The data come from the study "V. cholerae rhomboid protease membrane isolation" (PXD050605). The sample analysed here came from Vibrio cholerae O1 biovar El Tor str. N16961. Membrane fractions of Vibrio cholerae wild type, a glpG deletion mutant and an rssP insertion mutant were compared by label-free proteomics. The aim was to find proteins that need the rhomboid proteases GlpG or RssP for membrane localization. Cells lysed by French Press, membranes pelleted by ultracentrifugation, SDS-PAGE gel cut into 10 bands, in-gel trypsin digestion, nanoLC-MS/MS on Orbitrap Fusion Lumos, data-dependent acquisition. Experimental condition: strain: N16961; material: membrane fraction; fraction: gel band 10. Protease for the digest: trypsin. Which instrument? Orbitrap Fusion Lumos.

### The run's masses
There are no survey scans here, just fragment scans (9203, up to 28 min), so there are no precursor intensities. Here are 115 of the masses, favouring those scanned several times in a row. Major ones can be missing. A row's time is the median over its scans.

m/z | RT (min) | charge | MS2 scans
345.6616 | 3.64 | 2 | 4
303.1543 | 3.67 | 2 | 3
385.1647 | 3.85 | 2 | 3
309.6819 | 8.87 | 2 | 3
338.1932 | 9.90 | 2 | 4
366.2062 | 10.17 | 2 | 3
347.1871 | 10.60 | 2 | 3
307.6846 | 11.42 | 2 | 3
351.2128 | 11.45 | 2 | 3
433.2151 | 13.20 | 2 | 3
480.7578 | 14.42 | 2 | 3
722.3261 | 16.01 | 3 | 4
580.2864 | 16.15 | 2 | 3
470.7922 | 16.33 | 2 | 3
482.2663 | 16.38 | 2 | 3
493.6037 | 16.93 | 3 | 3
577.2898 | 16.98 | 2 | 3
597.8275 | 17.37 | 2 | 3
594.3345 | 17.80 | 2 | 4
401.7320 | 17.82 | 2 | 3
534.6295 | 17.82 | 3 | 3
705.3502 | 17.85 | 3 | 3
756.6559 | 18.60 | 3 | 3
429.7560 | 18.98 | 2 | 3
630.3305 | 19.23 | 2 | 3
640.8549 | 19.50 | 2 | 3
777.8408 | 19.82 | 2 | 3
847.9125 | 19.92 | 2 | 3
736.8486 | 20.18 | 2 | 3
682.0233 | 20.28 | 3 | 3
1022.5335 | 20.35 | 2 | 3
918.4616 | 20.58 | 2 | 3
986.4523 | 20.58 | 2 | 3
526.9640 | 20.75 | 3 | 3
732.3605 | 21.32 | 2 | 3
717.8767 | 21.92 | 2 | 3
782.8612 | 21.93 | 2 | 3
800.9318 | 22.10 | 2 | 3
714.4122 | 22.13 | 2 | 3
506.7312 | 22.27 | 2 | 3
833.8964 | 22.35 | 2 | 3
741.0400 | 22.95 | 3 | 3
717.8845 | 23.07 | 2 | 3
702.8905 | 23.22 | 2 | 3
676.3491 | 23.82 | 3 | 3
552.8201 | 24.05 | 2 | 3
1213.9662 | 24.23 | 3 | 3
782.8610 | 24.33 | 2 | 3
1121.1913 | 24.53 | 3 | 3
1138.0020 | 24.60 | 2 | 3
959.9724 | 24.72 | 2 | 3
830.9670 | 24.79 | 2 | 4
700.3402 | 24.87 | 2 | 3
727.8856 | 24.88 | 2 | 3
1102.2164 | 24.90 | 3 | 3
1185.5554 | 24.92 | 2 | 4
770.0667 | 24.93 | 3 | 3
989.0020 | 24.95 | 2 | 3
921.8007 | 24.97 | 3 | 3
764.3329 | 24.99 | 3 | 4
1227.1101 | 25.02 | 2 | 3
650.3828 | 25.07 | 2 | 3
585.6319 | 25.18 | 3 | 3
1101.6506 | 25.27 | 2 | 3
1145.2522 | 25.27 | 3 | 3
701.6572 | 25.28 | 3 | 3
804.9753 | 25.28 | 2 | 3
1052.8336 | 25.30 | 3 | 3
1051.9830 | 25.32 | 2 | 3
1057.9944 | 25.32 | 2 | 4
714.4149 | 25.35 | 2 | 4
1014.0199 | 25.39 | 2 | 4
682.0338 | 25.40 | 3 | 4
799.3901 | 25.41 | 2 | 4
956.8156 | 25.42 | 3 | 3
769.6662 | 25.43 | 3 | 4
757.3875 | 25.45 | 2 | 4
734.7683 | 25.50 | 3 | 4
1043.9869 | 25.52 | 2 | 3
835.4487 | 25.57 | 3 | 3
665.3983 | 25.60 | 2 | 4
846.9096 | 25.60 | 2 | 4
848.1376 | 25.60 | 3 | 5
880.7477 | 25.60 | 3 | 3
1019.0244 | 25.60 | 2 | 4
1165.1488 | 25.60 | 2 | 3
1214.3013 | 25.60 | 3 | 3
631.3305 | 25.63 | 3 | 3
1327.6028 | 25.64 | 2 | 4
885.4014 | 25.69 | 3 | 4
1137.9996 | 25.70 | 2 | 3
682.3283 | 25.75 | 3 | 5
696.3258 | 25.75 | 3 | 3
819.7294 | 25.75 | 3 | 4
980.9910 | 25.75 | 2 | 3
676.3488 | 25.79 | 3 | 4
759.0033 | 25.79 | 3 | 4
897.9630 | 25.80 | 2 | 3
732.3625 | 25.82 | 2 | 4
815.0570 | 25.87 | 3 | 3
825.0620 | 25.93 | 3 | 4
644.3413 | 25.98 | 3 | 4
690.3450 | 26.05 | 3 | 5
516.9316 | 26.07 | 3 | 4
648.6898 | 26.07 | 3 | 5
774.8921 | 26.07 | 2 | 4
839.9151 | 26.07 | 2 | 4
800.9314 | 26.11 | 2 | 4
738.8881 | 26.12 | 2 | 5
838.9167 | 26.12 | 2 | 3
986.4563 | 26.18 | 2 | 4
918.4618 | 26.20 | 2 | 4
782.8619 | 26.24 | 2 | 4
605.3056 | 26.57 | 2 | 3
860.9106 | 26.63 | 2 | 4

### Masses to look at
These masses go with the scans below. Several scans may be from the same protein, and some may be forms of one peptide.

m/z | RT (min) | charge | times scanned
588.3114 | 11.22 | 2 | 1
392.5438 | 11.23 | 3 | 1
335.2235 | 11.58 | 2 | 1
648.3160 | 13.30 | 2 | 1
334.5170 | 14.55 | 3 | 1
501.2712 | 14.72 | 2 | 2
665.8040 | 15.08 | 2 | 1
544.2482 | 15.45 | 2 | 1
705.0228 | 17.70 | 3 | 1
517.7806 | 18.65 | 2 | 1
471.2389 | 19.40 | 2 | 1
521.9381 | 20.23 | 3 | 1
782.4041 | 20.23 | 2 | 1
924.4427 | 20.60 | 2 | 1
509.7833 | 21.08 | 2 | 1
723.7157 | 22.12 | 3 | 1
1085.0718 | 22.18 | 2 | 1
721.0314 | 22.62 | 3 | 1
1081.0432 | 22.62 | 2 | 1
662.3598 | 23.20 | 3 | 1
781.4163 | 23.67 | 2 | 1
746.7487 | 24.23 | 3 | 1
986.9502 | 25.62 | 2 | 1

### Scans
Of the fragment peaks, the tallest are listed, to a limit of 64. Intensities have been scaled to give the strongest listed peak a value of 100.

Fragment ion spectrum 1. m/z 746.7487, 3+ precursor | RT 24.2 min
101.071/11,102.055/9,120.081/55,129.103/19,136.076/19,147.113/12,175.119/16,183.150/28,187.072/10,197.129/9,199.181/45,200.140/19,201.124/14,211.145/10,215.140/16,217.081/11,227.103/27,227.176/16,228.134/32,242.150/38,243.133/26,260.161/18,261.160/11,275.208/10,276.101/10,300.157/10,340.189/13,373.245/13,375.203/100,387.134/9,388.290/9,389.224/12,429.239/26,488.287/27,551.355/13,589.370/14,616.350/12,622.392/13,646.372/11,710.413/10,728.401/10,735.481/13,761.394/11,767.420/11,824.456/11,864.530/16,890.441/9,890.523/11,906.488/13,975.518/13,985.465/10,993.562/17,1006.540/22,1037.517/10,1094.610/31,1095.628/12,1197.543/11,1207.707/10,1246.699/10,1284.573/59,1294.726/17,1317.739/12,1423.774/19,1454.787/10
Assignment: IISELEVHANEISTILSTIR
Conf.: highly likely
Matched peaks:
175.119: y1
589.370: y5
890.523: y8
1246.699: y11
1317.739: y12
1454.787: y13
1006.540: y18²⁺
227.176: b2
199.181: a2
102.055: Imm-E

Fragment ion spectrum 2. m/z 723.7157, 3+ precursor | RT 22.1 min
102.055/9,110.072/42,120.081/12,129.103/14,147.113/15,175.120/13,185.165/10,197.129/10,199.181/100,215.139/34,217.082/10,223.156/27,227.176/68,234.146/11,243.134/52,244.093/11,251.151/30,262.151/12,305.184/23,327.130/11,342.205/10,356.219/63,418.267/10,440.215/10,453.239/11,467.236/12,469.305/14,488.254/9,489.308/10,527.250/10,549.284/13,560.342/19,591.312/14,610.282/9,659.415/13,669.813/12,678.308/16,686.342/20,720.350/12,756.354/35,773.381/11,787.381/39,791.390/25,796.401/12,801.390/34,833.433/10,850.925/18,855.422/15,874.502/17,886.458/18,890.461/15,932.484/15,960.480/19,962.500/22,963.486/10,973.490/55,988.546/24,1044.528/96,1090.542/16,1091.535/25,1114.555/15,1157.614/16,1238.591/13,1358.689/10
Assignment: LIELVGGESNIASVTHC[+57.0215]LTR
Conf.: almost certain
Matched peaks:
175.120: y1
549.284: y4
686.342: y5
886.458: y7
973.490: y8
1044.528: y9
1157.614: y10
1358.689: y12
801.390: y15²⁺
850.925: y16²⁺
227.176: b2
356.219: b3
469.305: b4
199.181: a2
197.129: int(LT-H2O)
215.139: int(LT)
217.082: int(ES)
244.093: int(GGE)
342.205: int(ELV)
102.055: Imm-E
110.072: Imm-H
Looks chimeric with: ELIEAVIATEDSR [z=2] - b2 243.134, y2 262.151, y6 678.308, y7 791.390, y8 890.461, y10 1090.542

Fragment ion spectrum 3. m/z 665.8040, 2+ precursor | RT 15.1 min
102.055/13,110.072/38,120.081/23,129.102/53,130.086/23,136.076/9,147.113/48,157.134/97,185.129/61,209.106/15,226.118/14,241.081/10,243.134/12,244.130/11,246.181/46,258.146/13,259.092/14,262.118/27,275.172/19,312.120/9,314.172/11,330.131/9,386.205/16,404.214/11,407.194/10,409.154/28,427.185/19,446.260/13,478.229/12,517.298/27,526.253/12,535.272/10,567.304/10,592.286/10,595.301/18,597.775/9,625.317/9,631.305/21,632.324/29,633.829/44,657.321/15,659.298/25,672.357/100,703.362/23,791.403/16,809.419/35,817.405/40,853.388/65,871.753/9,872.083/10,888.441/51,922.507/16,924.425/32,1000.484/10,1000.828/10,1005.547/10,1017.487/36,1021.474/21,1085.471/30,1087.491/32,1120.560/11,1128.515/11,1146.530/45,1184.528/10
Assignment: DKYAPTYGEMR
Conf.: highly likely
Matched peaks:
853.388: y7
924.425: y8
1087.491: y9
244.130: b2
407.194: b3
478.229: b4
226.118: b2-H2O
659.298: b6-NH3
102.055: Imm-E
136.076: Imm-Y
Looks chimeric with: FNM[+15.9949]LHPEAEVK [z=2] - y1 147.113, y2 246.181, b2 262.118, b3 409.154, y4 446.260, y6 672.357, y7 809.419, b9 1085.471

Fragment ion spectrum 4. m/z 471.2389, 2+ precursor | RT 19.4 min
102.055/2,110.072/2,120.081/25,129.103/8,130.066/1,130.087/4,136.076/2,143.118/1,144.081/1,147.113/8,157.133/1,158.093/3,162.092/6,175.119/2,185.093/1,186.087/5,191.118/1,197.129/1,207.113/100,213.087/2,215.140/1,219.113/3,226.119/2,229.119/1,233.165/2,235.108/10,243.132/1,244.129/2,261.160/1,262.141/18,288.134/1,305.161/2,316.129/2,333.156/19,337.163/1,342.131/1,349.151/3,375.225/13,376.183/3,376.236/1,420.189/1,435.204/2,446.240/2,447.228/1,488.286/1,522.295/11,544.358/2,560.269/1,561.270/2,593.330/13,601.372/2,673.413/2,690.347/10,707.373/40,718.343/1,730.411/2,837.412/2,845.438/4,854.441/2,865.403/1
Assignment: SFNAFIDK
Conf.: almost certain
Matched peaks:
147.113: y1
262.141: y2
375.225: y3
522.295: y4
593.330: y5
707.373: y6
854.441: y7
235.108: b2
349.151: b3
420.189: b4
129.103: y1-H2O
130.087: y1-NH3
244.129: y2-H2O
690.347: y6-NH3
837.412: y7-NH3
207.113: a2
158.093: int(NA-CO)
186.087: int(NA)
191.118: int(AF-CO)
219.113: int(AF)
229.119: int(ID)
233.165: int(FI-CO)
261.160: int(FI)
333.156: int(FNA)
446.240: int(NAFI)
447.228: int(AFID)
120.081: Imm-F

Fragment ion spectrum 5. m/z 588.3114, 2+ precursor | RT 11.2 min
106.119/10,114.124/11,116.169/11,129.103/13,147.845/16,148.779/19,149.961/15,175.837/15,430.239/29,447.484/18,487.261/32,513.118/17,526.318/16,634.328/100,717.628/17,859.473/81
Assignment: TTNPKPAYQR
Conf.: highly likely
Matched peaks:
634.328: y5
859.473: y7
430.239: y7²⁺
487.261: y8²⁺

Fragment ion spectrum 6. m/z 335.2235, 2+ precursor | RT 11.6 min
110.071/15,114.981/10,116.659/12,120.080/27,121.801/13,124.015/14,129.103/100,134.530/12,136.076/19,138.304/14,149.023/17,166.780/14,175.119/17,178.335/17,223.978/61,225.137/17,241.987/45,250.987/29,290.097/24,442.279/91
Assignment: unassigned

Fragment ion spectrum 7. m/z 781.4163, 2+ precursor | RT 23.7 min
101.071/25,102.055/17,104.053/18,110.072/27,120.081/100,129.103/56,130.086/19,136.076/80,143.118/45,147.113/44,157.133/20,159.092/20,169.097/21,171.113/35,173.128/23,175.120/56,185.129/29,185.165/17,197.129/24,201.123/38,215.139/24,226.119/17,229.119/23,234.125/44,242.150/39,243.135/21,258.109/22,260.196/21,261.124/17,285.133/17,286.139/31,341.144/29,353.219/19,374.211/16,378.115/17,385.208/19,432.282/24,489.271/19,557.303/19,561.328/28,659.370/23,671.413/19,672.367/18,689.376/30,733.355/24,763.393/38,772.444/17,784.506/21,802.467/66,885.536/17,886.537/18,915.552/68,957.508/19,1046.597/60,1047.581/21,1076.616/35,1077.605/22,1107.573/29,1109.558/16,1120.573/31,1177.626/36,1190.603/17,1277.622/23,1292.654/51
Assignment: VGIDMMLLQETALK
Conf.: almost certain
Matched peaks:
147.113: y1
260.196: y2
432.282: y4
561.328: y5
689.376: y6
802.467: y7
915.552: y8
1046.597: y9
1177.626: y10
1292.654: y11
385.208: b4
130.086: y1-NH3
672.367: y6-NH3
129.103: a2
286.139: int(GID)
378.115: int(DMM)
101.071: Imm-Q
102.055: Imm-E
104.053: Imm-M

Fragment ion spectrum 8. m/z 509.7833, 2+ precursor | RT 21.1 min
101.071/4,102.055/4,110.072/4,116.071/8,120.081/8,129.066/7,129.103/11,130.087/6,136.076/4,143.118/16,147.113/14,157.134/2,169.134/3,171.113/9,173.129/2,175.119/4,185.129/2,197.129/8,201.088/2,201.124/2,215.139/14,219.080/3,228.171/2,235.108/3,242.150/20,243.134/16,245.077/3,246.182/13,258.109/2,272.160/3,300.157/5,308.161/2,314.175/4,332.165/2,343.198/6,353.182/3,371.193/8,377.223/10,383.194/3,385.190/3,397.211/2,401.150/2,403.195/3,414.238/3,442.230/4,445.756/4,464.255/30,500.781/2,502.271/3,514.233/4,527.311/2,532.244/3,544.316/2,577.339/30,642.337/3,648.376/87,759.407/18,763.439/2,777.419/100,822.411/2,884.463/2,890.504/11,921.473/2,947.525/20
Assignment: AGLEALSMVK
Conf.: almost certain
Matched peaks:
147.113: y1
246.182: y2
377.223: y3
464.255: y4
577.339: y5
648.376: y6
777.419: y7
890.504: y8
445.756: y8²⁺
947.525: y9
129.066: b2
242.150: b3
371.193: b4
442.230: b5
129.103: y1-H2O
130.087: y1-NH3
228.171: y2-H2O
759.407: y7-H2O
353.182: b4-H2O
101.071: a2
343.198: a4
414.238: a5
500.781: precursor-H2O²⁺
143.118: int(GL-CO)
157.134: int(AL-CO)
171.113: int(GL)
173.129: int(LS-CO)
185.129: int(AL)
201.088: int(EA)
201.124: int(LS)
215.139: int(LE-CO)
219.080: int(SM)
243.134: int(LE)
272.160: int(ALS)
300.157: int(GLE)
332.165: int(LSM)
102.055: Imm-E

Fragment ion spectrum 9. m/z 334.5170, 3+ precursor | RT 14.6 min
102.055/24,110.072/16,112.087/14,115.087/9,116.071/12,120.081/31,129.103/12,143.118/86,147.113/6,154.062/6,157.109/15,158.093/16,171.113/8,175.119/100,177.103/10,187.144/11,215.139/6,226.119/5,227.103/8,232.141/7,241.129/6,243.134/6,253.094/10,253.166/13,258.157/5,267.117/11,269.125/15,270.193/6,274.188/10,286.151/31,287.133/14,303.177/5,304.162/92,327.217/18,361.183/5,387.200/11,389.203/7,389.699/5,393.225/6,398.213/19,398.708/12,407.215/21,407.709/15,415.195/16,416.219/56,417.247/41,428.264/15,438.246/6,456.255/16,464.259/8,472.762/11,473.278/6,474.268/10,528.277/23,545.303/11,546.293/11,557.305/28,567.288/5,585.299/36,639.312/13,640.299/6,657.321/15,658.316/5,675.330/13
Assignment: GLREEIER
Conf.: almost certain
Matched peaks:
175.119: y1
304.162: y2
417.247: y3
546.293: y4
675.330: y5
416.219: y6²⁺
472.762: y7²⁺
171.113: b2
327.217: b3
456.255: b4
585.299: b5
157.109: y1-H2O
158.093: y1-NH3
286.151: y2-H2O
287.133: y2-NH3
528.277: y4-H2O
657.321: y5-H2O
407.215: y6-H2O²⁺
407.709: y6-NH3²⁺
438.246: b4-H2O
567.288: b5-H2O
143.118: a2
428.264: a4
557.305: a5
215.139: int(EI-CO)
243.134: int(EI)
270.193: int(LR)
415.195: int(REE)
102.055: Imm-E
112.087: Imm-R-NH3

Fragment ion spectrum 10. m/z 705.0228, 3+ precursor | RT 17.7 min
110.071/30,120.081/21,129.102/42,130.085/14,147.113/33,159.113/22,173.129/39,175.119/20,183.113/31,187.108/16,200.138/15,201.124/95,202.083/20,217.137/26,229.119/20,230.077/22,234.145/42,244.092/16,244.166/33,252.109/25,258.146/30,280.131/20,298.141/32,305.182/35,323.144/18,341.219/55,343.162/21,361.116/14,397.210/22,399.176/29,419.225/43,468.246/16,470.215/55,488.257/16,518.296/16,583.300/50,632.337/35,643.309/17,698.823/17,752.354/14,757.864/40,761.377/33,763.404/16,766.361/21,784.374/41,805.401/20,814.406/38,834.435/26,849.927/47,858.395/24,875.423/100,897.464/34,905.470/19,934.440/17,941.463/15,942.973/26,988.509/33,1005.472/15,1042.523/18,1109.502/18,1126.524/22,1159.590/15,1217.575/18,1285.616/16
Assignment: EVSVALTQGADHAAASATQASK
Conf.: almost certain
Matched peaks:
147.113: y1
234.145: y2
305.182: y3
834.435: y9
905.470: y10
1042.523: y11
1285.616: y14
643.309: y14²⁺
757.864: y16²⁺
814.406: y17²⁺
849.927: y18²⁺
942.973: y20²⁺
229.119: b2
129.102: y1-H2O
130.085: y1-NH3
698.823: y15-NH3²⁺
805.401: y17-H2O²⁺
298.141: b3-H2O
397.210: b4-H2O
468.246: b5-H2O
201.124: a2
244.092: int(GAD)
258.146: int(SVA)
110.071: Imm-H

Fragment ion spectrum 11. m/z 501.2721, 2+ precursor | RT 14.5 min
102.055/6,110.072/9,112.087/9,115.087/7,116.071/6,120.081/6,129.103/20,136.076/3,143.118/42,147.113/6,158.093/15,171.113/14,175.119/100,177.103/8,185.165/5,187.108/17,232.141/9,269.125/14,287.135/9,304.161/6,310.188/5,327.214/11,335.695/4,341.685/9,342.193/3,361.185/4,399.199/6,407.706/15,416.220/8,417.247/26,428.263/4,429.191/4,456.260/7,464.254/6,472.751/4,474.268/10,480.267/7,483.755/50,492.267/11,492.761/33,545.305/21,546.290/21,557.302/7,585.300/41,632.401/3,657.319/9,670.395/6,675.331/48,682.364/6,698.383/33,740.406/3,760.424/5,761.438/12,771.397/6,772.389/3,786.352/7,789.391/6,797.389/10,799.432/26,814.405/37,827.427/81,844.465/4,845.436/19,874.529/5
Same neutral mass as scan 9, at another charge and at about the same time. The peaks in common include scan 9's b4, b5, y1, y2, y3, y4, y5 and y6²⁺.
Assignment: GLREEIER
Conf.: almost certain
Matched peaks:
175.119: y1
304.161: y2
417.247: y3
546.290: y4
675.331: y5
416.220: y6²⁺
171.113: b2
327.214: b3
456.260: b4
585.300: b5
698.383: b6
827.427: b7
158.093: y1-NH3
287.135: y2-NH3
657.319: y5-H2O
814.405: y6-NH3
407.706: y6-NH3²⁺
464.254: y7-NH3²⁺
310.188: b3-NH3
143.118: a2
428.263: a4
557.302: a5
799.432: a7
492.267: precursor-H2O²⁺
492.761: precursor-NH3²⁺
102.055: Imm-E
112.087: Imm-R-NH3

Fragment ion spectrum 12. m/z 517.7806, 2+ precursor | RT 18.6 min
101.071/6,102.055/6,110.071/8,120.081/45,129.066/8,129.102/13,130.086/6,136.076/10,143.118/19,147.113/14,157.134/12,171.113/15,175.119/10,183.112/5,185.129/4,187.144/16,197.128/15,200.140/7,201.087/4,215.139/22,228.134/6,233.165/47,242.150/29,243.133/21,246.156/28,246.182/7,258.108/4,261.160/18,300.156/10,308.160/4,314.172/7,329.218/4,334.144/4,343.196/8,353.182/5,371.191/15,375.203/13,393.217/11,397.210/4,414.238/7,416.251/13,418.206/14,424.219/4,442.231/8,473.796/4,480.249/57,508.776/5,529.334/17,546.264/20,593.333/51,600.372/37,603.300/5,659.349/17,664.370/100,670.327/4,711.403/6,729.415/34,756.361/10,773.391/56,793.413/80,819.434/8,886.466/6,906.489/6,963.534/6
Compared with scan 8, the neutral mass is about 15.99 Da heavier. The peaks in common include scan 8's b2, b3, b4, b5, y1 and y2. Moved by the same mass: that scan's y3 to 393.217, y4 to 480.249, y5 to 593.333, y6 to 664.370, y7 to 793.413.
Assignment: AGLEALSM[+15.9949]VK
Conf.: almost certain
Matched peaks:
147.113: y1
246.182: y2
393.217: y3
480.249: y4
593.333: y5
664.370: y6
793.413: y7
397.210: y7²⁺
129.066: b2
242.150: b3
371.191: b4
442.231: b5
129.102: y1-H2O
130.086: y1-NH3
329.218: y3-CH4SO
416.251: y4-CH4SO
529.334: y5-CH4SO
600.372: y6-CH4SO
729.415: y7-CH4SO
353.182: b4-H2O
424.219: b5-H2O
101.071: a2
343.196: a4
414.238: a5
508.776: precursor-H2O²⁺
300.156: int(GLE)
314.172: int(LEA)
334.144: int(SM[+15.9949]V)
102.055: Imm-E
Looks chimeric with: FLNLQGDAR [z=2] - y1 175.119, y2 246.156, b2 261.160, b3 375.203, y4 418.206, y5 546.264, y6 659.349, y7 773.391

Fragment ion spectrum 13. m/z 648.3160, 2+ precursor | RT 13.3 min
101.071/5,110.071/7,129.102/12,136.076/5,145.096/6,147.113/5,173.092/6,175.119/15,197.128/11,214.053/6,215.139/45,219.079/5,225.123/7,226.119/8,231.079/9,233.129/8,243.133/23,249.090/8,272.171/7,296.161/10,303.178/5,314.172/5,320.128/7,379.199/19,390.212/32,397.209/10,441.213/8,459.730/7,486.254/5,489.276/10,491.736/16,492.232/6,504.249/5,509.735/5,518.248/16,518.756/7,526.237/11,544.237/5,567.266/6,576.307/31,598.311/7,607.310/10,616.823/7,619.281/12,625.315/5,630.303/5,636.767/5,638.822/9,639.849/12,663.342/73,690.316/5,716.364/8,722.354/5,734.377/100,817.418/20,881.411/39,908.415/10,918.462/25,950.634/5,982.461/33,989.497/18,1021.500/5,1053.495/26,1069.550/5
Assignment: ELATM[+15.9949]ASSVSQR
Conf.: almost certain
Matched peaks:
175.119: y1
303.178: y2
390.212: y3
489.276: y4
576.307: y5
663.342: y6
734.377: y7
881.411: y8
441.213: y8²⁺
982.461: y9
491.736: y9²⁺
1053.495: y10
243.133: b2
314.172: b3
716.364: y7-H2O
817.418: y8-CH4SO
918.462: y9-CH4SO
989.497: y10-CH4SO
518.248: y10-H2O²⁺
225.123: b2-H2O
296.161: b3-H2O
397.209: b4-H2O
544.237: b5-H2O
215.139: a2
145.096: int(AT-CO)
173.092: int(AT)
219.079: int(M[+15.9949]A)
231.079: int(TM[+15.9949]-H2O)
249.090: int(TM[+15.9949])
320.128: int(ATM[+15.9949])
101.071: Imm-Q

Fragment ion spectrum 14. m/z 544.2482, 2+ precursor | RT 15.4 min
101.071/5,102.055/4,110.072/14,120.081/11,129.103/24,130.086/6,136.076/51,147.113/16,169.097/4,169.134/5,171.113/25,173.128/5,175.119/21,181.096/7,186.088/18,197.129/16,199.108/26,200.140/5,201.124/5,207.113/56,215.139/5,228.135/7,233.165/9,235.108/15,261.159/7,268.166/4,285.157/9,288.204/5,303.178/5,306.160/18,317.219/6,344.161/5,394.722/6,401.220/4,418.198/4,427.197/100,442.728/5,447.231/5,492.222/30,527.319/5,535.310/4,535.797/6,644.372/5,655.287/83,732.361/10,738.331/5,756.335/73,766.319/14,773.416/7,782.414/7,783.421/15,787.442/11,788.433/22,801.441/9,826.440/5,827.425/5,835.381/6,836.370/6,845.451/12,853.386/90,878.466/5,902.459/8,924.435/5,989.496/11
Assignment: YAPTYGEMR
Conf.: almost certain
Matched peaks:
175.119: y1
306.160: y2
492.222: y4
655.287: y5
756.335: y6
853.386: y7
427.197: y7²⁺
235.108: b2
738.331: y6-H2O
835.381: y7-H2O
207.113: a2
169.097: int(AP)
171.113: int(PT-CO)
181.096: int(PT-H2O)
199.108: int(PT)
102.055: Imm-E
136.076: Imm-Y

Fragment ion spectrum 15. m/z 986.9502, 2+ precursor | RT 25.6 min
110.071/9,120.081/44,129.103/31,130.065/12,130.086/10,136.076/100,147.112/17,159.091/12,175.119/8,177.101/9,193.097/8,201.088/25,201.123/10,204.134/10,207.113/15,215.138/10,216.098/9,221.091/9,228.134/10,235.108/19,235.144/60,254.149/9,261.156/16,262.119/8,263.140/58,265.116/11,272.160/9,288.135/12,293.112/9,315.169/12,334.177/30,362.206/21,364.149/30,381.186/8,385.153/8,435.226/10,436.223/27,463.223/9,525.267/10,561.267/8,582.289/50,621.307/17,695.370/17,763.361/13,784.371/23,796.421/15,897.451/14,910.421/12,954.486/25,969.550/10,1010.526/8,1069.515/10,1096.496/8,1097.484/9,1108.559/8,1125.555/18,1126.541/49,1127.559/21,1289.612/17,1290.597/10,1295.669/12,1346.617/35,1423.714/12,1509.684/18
Assignment: none found
Several fragments fit a peptide of similar m/z: VYAEYGYGDGTTLGYTNK [z=2] - y1 147.112, y2 261.156, b2 263.140, b3 334.177, y3 362.206, y4 525.267, y5 582.289, y6 695.370, y7 796.421, y9 954.486, y10 1069.515, y11 1126.541, y13 1346.617, y14 1509.684

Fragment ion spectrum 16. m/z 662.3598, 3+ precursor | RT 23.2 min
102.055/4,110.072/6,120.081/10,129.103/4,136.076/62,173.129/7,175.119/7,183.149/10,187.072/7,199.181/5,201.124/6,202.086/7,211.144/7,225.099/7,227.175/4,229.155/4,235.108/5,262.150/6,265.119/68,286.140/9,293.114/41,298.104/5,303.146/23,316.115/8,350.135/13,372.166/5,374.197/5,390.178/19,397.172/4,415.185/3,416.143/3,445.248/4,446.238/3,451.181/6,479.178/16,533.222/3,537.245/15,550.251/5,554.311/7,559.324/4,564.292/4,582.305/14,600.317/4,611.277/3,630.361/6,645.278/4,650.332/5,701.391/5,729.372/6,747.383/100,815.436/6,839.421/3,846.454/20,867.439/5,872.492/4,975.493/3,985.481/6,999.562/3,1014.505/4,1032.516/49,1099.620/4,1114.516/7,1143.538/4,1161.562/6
Assignment: SISEQTNLLALNAAIEAAR
Conf.: more likely than not
Next best: SLSEQTNLLALNAAIEAAR, less likely
Leucine and isoleucine cannot be told apart here.
Matched peaks for the leading candidate:
175.119: y1
446.238: y4
559.324: y5
630.361: y6
701.391: y7
815.436: y8
999.562: y10
201.124: b2
173.129: a2
102.055: Imm-E

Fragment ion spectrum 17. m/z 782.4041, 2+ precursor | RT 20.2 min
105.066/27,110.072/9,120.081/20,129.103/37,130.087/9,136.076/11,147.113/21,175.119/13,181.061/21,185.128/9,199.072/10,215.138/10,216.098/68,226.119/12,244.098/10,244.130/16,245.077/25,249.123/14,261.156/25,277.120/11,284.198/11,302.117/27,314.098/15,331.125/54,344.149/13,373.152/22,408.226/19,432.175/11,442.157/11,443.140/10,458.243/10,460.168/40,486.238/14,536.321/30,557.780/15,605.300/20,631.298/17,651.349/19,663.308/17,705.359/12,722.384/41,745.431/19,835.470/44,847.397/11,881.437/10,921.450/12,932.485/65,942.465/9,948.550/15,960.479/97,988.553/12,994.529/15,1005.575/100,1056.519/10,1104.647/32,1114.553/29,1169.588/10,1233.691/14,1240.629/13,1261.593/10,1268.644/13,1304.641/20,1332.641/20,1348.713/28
Assignment: SQDEVGLLADKFNK
Conf.: almost certain
Matched peaks:
147.113: y1
261.156: y2
408.226: y3
536.321: y4
651.349: y5
722.384: y6
835.470: y7
948.550: y8
1005.575: y9
1104.647: y10
1233.691: y11
1348.713: y12
216.098: b2
331.125: b3
460.168: b4
129.103: y1-H2O
130.087: y1-NH3
244.130: y2-NH3
705.359: y6-NH3
988.553: y9-NH3
199.072: b2-NH3
314.098: b3-NH3
442.157: b4-H2O
443.140: b4-NH3
432.175: a4
185.128: int(LA)
245.077: int(DE)
284.198: int(GLL)
344.149: int(DEV)
120.081: Imm-F

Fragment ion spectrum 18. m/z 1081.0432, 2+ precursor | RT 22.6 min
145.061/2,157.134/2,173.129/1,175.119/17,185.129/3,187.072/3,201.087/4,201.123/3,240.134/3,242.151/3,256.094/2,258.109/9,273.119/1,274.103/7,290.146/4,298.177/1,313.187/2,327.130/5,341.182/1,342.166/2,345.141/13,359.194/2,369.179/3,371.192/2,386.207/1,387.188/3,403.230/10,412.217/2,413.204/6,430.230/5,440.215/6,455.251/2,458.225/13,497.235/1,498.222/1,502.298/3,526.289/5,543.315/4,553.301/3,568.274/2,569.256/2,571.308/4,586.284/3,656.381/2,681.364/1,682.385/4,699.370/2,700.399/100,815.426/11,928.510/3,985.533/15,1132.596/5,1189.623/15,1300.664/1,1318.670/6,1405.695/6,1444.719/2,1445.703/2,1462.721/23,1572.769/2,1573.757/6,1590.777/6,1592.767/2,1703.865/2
Assignment: LSGEALQGSEGFGIDPTVLDR
Conf.: almost certain
Matched peaks:
175.119: y1
290.146: y2
403.230: y3
502.298: y4
700.399: y6
815.426: y7
928.510: y8
985.533: y9
1132.596: y10
1189.623: y11
1318.670: y12
1405.695: y13
1462.721: y14
1590.777: y15
1703.865: y16
201.123: b2
387.188: b4
458.225: b5
571.308: b6
699.370: b7
273.119: y2-NH3
386.207: y3-NH3
682.385: y6-H2O
1300.664: y12-H2O
1444.719: y14-H2O
1445.703: y14-NH3
1572.769: y15-H2O
1573.757: y15-NH3
240.134: b3-H2O
369.179: b4-H2O
440.215: b5-H2O
553.301: b6-H2O
173.129: a2
359.194: a4
430.230: a5
543.315: a6
145.061: int(SG)
157.134: int(AL-CO)
185.129: int(AL)
187.072: int(GE)
201.087: int(EA)
242.151: int(LQ)
256.094: int(SGE-H2O)
258.109: int(GEA)
274.103: int(SGE)
298.177: int(PTV)
313.187: int(ALQ)
345.141: int(SGEA)
371.192: int(GEAL)
413.204: int(DPTV)
526.289: int(PTVLD)

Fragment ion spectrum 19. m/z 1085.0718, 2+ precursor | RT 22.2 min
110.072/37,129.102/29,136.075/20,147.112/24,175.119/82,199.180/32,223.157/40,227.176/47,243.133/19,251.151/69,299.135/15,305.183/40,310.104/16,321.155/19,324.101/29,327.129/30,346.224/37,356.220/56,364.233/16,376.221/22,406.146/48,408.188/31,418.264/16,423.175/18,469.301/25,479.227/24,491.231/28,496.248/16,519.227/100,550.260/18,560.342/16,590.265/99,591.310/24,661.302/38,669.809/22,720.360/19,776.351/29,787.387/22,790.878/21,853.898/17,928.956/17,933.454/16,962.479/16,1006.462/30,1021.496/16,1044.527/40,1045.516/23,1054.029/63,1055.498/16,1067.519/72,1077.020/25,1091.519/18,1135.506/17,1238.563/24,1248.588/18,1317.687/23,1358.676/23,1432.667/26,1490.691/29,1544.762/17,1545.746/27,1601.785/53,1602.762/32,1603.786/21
Same neutral mass as scan 2, in a different charge state and at about the same time. The peaks in common include scan 2's b2, b3, b4, y1, y9 and y12.
Assignment: LIELVGGESNIASVTHC[+57.0215]LTR
Conf.: highly likely
Matched peaks:
175.119: y1
787.387: y6
1044.527: y9
1358.676: y12
1544.762: y14
1601.785: y15
227.176: b2
356.220: b3
469.301: b4
199.180: a2
110.072: Imm-H

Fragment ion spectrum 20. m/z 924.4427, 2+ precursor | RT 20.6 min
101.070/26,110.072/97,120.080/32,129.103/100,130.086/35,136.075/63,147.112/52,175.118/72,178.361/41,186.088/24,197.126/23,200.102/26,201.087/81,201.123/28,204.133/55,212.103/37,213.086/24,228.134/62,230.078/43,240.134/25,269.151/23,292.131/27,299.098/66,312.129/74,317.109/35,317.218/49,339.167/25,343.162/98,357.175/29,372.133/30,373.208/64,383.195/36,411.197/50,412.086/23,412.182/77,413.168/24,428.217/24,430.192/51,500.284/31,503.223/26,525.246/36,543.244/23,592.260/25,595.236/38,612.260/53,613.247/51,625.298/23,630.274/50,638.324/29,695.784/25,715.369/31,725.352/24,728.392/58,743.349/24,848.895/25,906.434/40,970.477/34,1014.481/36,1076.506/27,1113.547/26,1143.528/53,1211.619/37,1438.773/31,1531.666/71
Assignment: TRLELDGNDELC[+57.0215]DIGK
Conf.: highly likely
Matched peaks:
147.112: y1
204.133: y2
317.218: y3
500.284: b4
728.392: b6
1014.481: b9
1143.528: b10
1531.666: b13
129.103: y1-H2O
130.086: y1-NH3

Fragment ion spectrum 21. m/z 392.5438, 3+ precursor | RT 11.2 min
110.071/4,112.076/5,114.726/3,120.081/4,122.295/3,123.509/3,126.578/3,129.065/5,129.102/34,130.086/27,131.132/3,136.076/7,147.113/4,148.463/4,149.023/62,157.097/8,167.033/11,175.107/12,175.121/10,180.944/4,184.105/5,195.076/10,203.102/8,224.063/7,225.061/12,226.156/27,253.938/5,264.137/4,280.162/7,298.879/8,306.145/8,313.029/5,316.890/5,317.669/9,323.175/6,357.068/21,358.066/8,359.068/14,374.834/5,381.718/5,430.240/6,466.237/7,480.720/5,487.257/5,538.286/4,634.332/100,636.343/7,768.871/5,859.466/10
Same neutral mass as scan 5, in a different charge state and at about the same time. Shared peaks include scan 5's y5, y7, y7²⁺ and y8²⁺.
Assignment: TTNPKPAYQR
Conf.: almost certain
Matched peaks:
175.121: y1
466.237: y3
634.332: y5
317.669: y5²⁺
381.718: y6²⁺
859.466: y7
430.240: y7²⁺
487.257: y8²⁺
203.102: b2
175.107: a2
136.076: Imm-Y

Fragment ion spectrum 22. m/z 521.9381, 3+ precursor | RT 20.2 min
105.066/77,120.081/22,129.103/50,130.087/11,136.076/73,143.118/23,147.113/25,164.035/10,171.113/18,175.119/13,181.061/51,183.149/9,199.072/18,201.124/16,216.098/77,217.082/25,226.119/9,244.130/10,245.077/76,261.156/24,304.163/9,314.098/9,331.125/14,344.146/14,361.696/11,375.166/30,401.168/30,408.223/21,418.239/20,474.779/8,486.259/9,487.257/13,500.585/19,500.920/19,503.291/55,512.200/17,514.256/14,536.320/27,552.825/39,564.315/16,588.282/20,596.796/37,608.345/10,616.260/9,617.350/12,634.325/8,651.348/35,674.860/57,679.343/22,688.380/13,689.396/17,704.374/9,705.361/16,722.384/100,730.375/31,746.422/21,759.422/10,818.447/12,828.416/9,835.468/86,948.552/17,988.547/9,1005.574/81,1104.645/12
The same neutral mass as scan 17, in a different charge state and at about the same time. The peaks in common include that scan's y3, y4, y5, y6, y7, y8, y9 and y10.
Assignment: SQDEVGLLADKFNK
Conf.: almost certain
Matched peaks:
147.113: y1
261.156: y2
408.223: y3
536.320: y4
651.348: y5
722.384: y6
361.696: y6²⁺
835.468: y7
418.239: y7²⁺
948.552: y8
474.779: y8²⁺
1005.574: y9
503.291: y9²⁺
1104.645: y10
552.825: y10²⁺
617.350: y11²⁺
674.860: y12²⁺
216.098: b2
331.125: b3
616.260: b6
129.103: y1-H2O
130.087: y1-NH3
244.130: y2-NH3
634.325: y5-NH3
704.374: y6-H2O
705.361: y6-NH3
818.447: y7-NH3
988.547: y9-NH3
608.345: y11-H2O²⁺
730.375: y13-NH3²⁺
199.072: b2-NH3
314.098: b3-NH3
143.118: int(GL-CO)
171.113: int(GL)
217.082: int(DE-CO)
245.077: int(DE)
344.146: int(DEV)
401.168: int(DEVG)
120.081: Imm-F

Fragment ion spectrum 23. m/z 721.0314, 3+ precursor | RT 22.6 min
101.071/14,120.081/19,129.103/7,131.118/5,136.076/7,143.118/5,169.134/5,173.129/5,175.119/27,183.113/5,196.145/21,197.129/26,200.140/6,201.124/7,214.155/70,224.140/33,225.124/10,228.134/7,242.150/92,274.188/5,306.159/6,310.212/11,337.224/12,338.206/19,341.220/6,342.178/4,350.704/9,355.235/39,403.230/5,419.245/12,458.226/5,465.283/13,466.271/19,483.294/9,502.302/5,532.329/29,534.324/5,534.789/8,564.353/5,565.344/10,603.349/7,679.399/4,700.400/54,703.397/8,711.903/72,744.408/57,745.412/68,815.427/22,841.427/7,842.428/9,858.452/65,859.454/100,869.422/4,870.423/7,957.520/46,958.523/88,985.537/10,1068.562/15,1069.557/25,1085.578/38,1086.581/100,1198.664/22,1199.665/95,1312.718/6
The same neutral mass as scan 18, in a different charge state and at about the same time. The peaks in common include scan 18's b2, b5, y1, y3, y4, y6, y7 and y9.
Assignment: LSGEALQGSEGFGIDPTVLDR
Conf.: highly likely
Matched peaks:
175.119: y1
403.230: y3
502.302: y4
603.349: y5
700.400: y6
350.704: y6²⁺
815.427: y7
985.537: y9
201.124: b2
458.226: b5
183.113: b2-H2O
173.129: a2
101.071: Imm-Q
120.081: Imm-F
Looks chimeric with: QLIQVNPDILMR [z=2] - b2 242.150, y2 306.159, b3 355.235, y3 419.245, b4 483.294, y4 532.329, y6 744.408, y7 858.452, y8 957.520, y9 1085.578, y10 1198.664

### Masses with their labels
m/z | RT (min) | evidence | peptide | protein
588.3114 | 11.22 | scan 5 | TTNPKPAYQR | pyrH
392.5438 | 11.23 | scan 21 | TTNPKPAYQR | pyrH
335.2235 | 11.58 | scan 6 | unlabelled | -
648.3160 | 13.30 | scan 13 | ELATM[+15.9949]ASSVSQR | hlyB
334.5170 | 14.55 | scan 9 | GLREEIER | Methyl-accepting chemotaxis protein (Q9KKN3)
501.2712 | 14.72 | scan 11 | GLREEIER | Methyl-accepting chemotaxis protein (Q9KKN3)
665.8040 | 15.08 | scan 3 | DKYAPTYGEMR | hlyB
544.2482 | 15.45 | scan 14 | YAPTYGEMR | hlyB
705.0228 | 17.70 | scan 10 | EVSVALTQGADHAAASATQASK | Methyl-accepting chemotaxis protein (Q9KKN3)
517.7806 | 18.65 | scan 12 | AGLEALSM[+15.9949]VK | PTS system, trehalose-specific IIBC component (Q9KTJ2)
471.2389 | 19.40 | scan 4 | SFNAFIDK | hlyB
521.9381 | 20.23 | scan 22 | SQDEVGLLADKFNK | Methyl-accepting chemotaxis protein (Q9KKN3)
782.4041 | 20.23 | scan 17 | SQDEVGLLADKFNK | Methyl-accepting chemotaxis protein (Q9KKN3)
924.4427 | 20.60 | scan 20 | TRLELDGNDELC[+57.0215]DIGK | hlyB
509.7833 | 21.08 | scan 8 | AGLEALSMVK | PTS system, trehalose-specific IIBC component (Q9KTJ2)
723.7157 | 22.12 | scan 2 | LIELVGGESNIASVTHC[+57.0215]LTR | PTS system, trehalose-specific IIBC component (Q9KTJ2)
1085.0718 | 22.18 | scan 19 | LIELVGGESNIASVTHC[+57.0215]LTR | PTS system, trehalose-specific IIBC component (Q9KTJ2)
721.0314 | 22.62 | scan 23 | LSGEALQGSEGFGIDPTVLDR | pyrH
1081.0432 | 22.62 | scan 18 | LSGEALQGSEGFGIDPTVLDR | pyrH
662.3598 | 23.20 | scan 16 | SISEQTNLLALNAAIEAAR (I or L uncertain) | hlyB
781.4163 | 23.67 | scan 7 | VGIDMMLLQETALK | hlyB
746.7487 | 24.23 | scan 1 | IISELEVHANEISTILSTIR | Methyl-accepting chemotaxis protein (Q9KKN3)
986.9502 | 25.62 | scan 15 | unlabelled | -

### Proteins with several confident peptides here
- Scans 1, 9, 10, 11, 17 and 22: 4 peptides of Methyl-accepting chemotaxis protein (VC_A1069, Q9KKN3). These scans cover residues 78-85, 339-352, 366-387 and 458-477 of its 639 residues.
- Scans 2, 8, 12 and 19: 2 peptides of PTS system, trehalose-specific IIBC component (VC_0910, Q9KTJ2). These scans cover residues 16-35 and 49-58 of its 478 residues.
- Scans 3, 4, 7, 13, 14, 16 and 20: 7 peptides of Methyl-accepting chemotaxis protein HlyB (hlyB, P15492). These scans cover residues 67-80, 156-166, 242-265, 279-290 and 387-405 of its 548 residues.
- Scans 5, 18, 21 and 23: 2 peptides of Uridylate kinase (pyrH, Q9KPV4). These scans cover residues 2-11 and 16-36 of its 243 residues.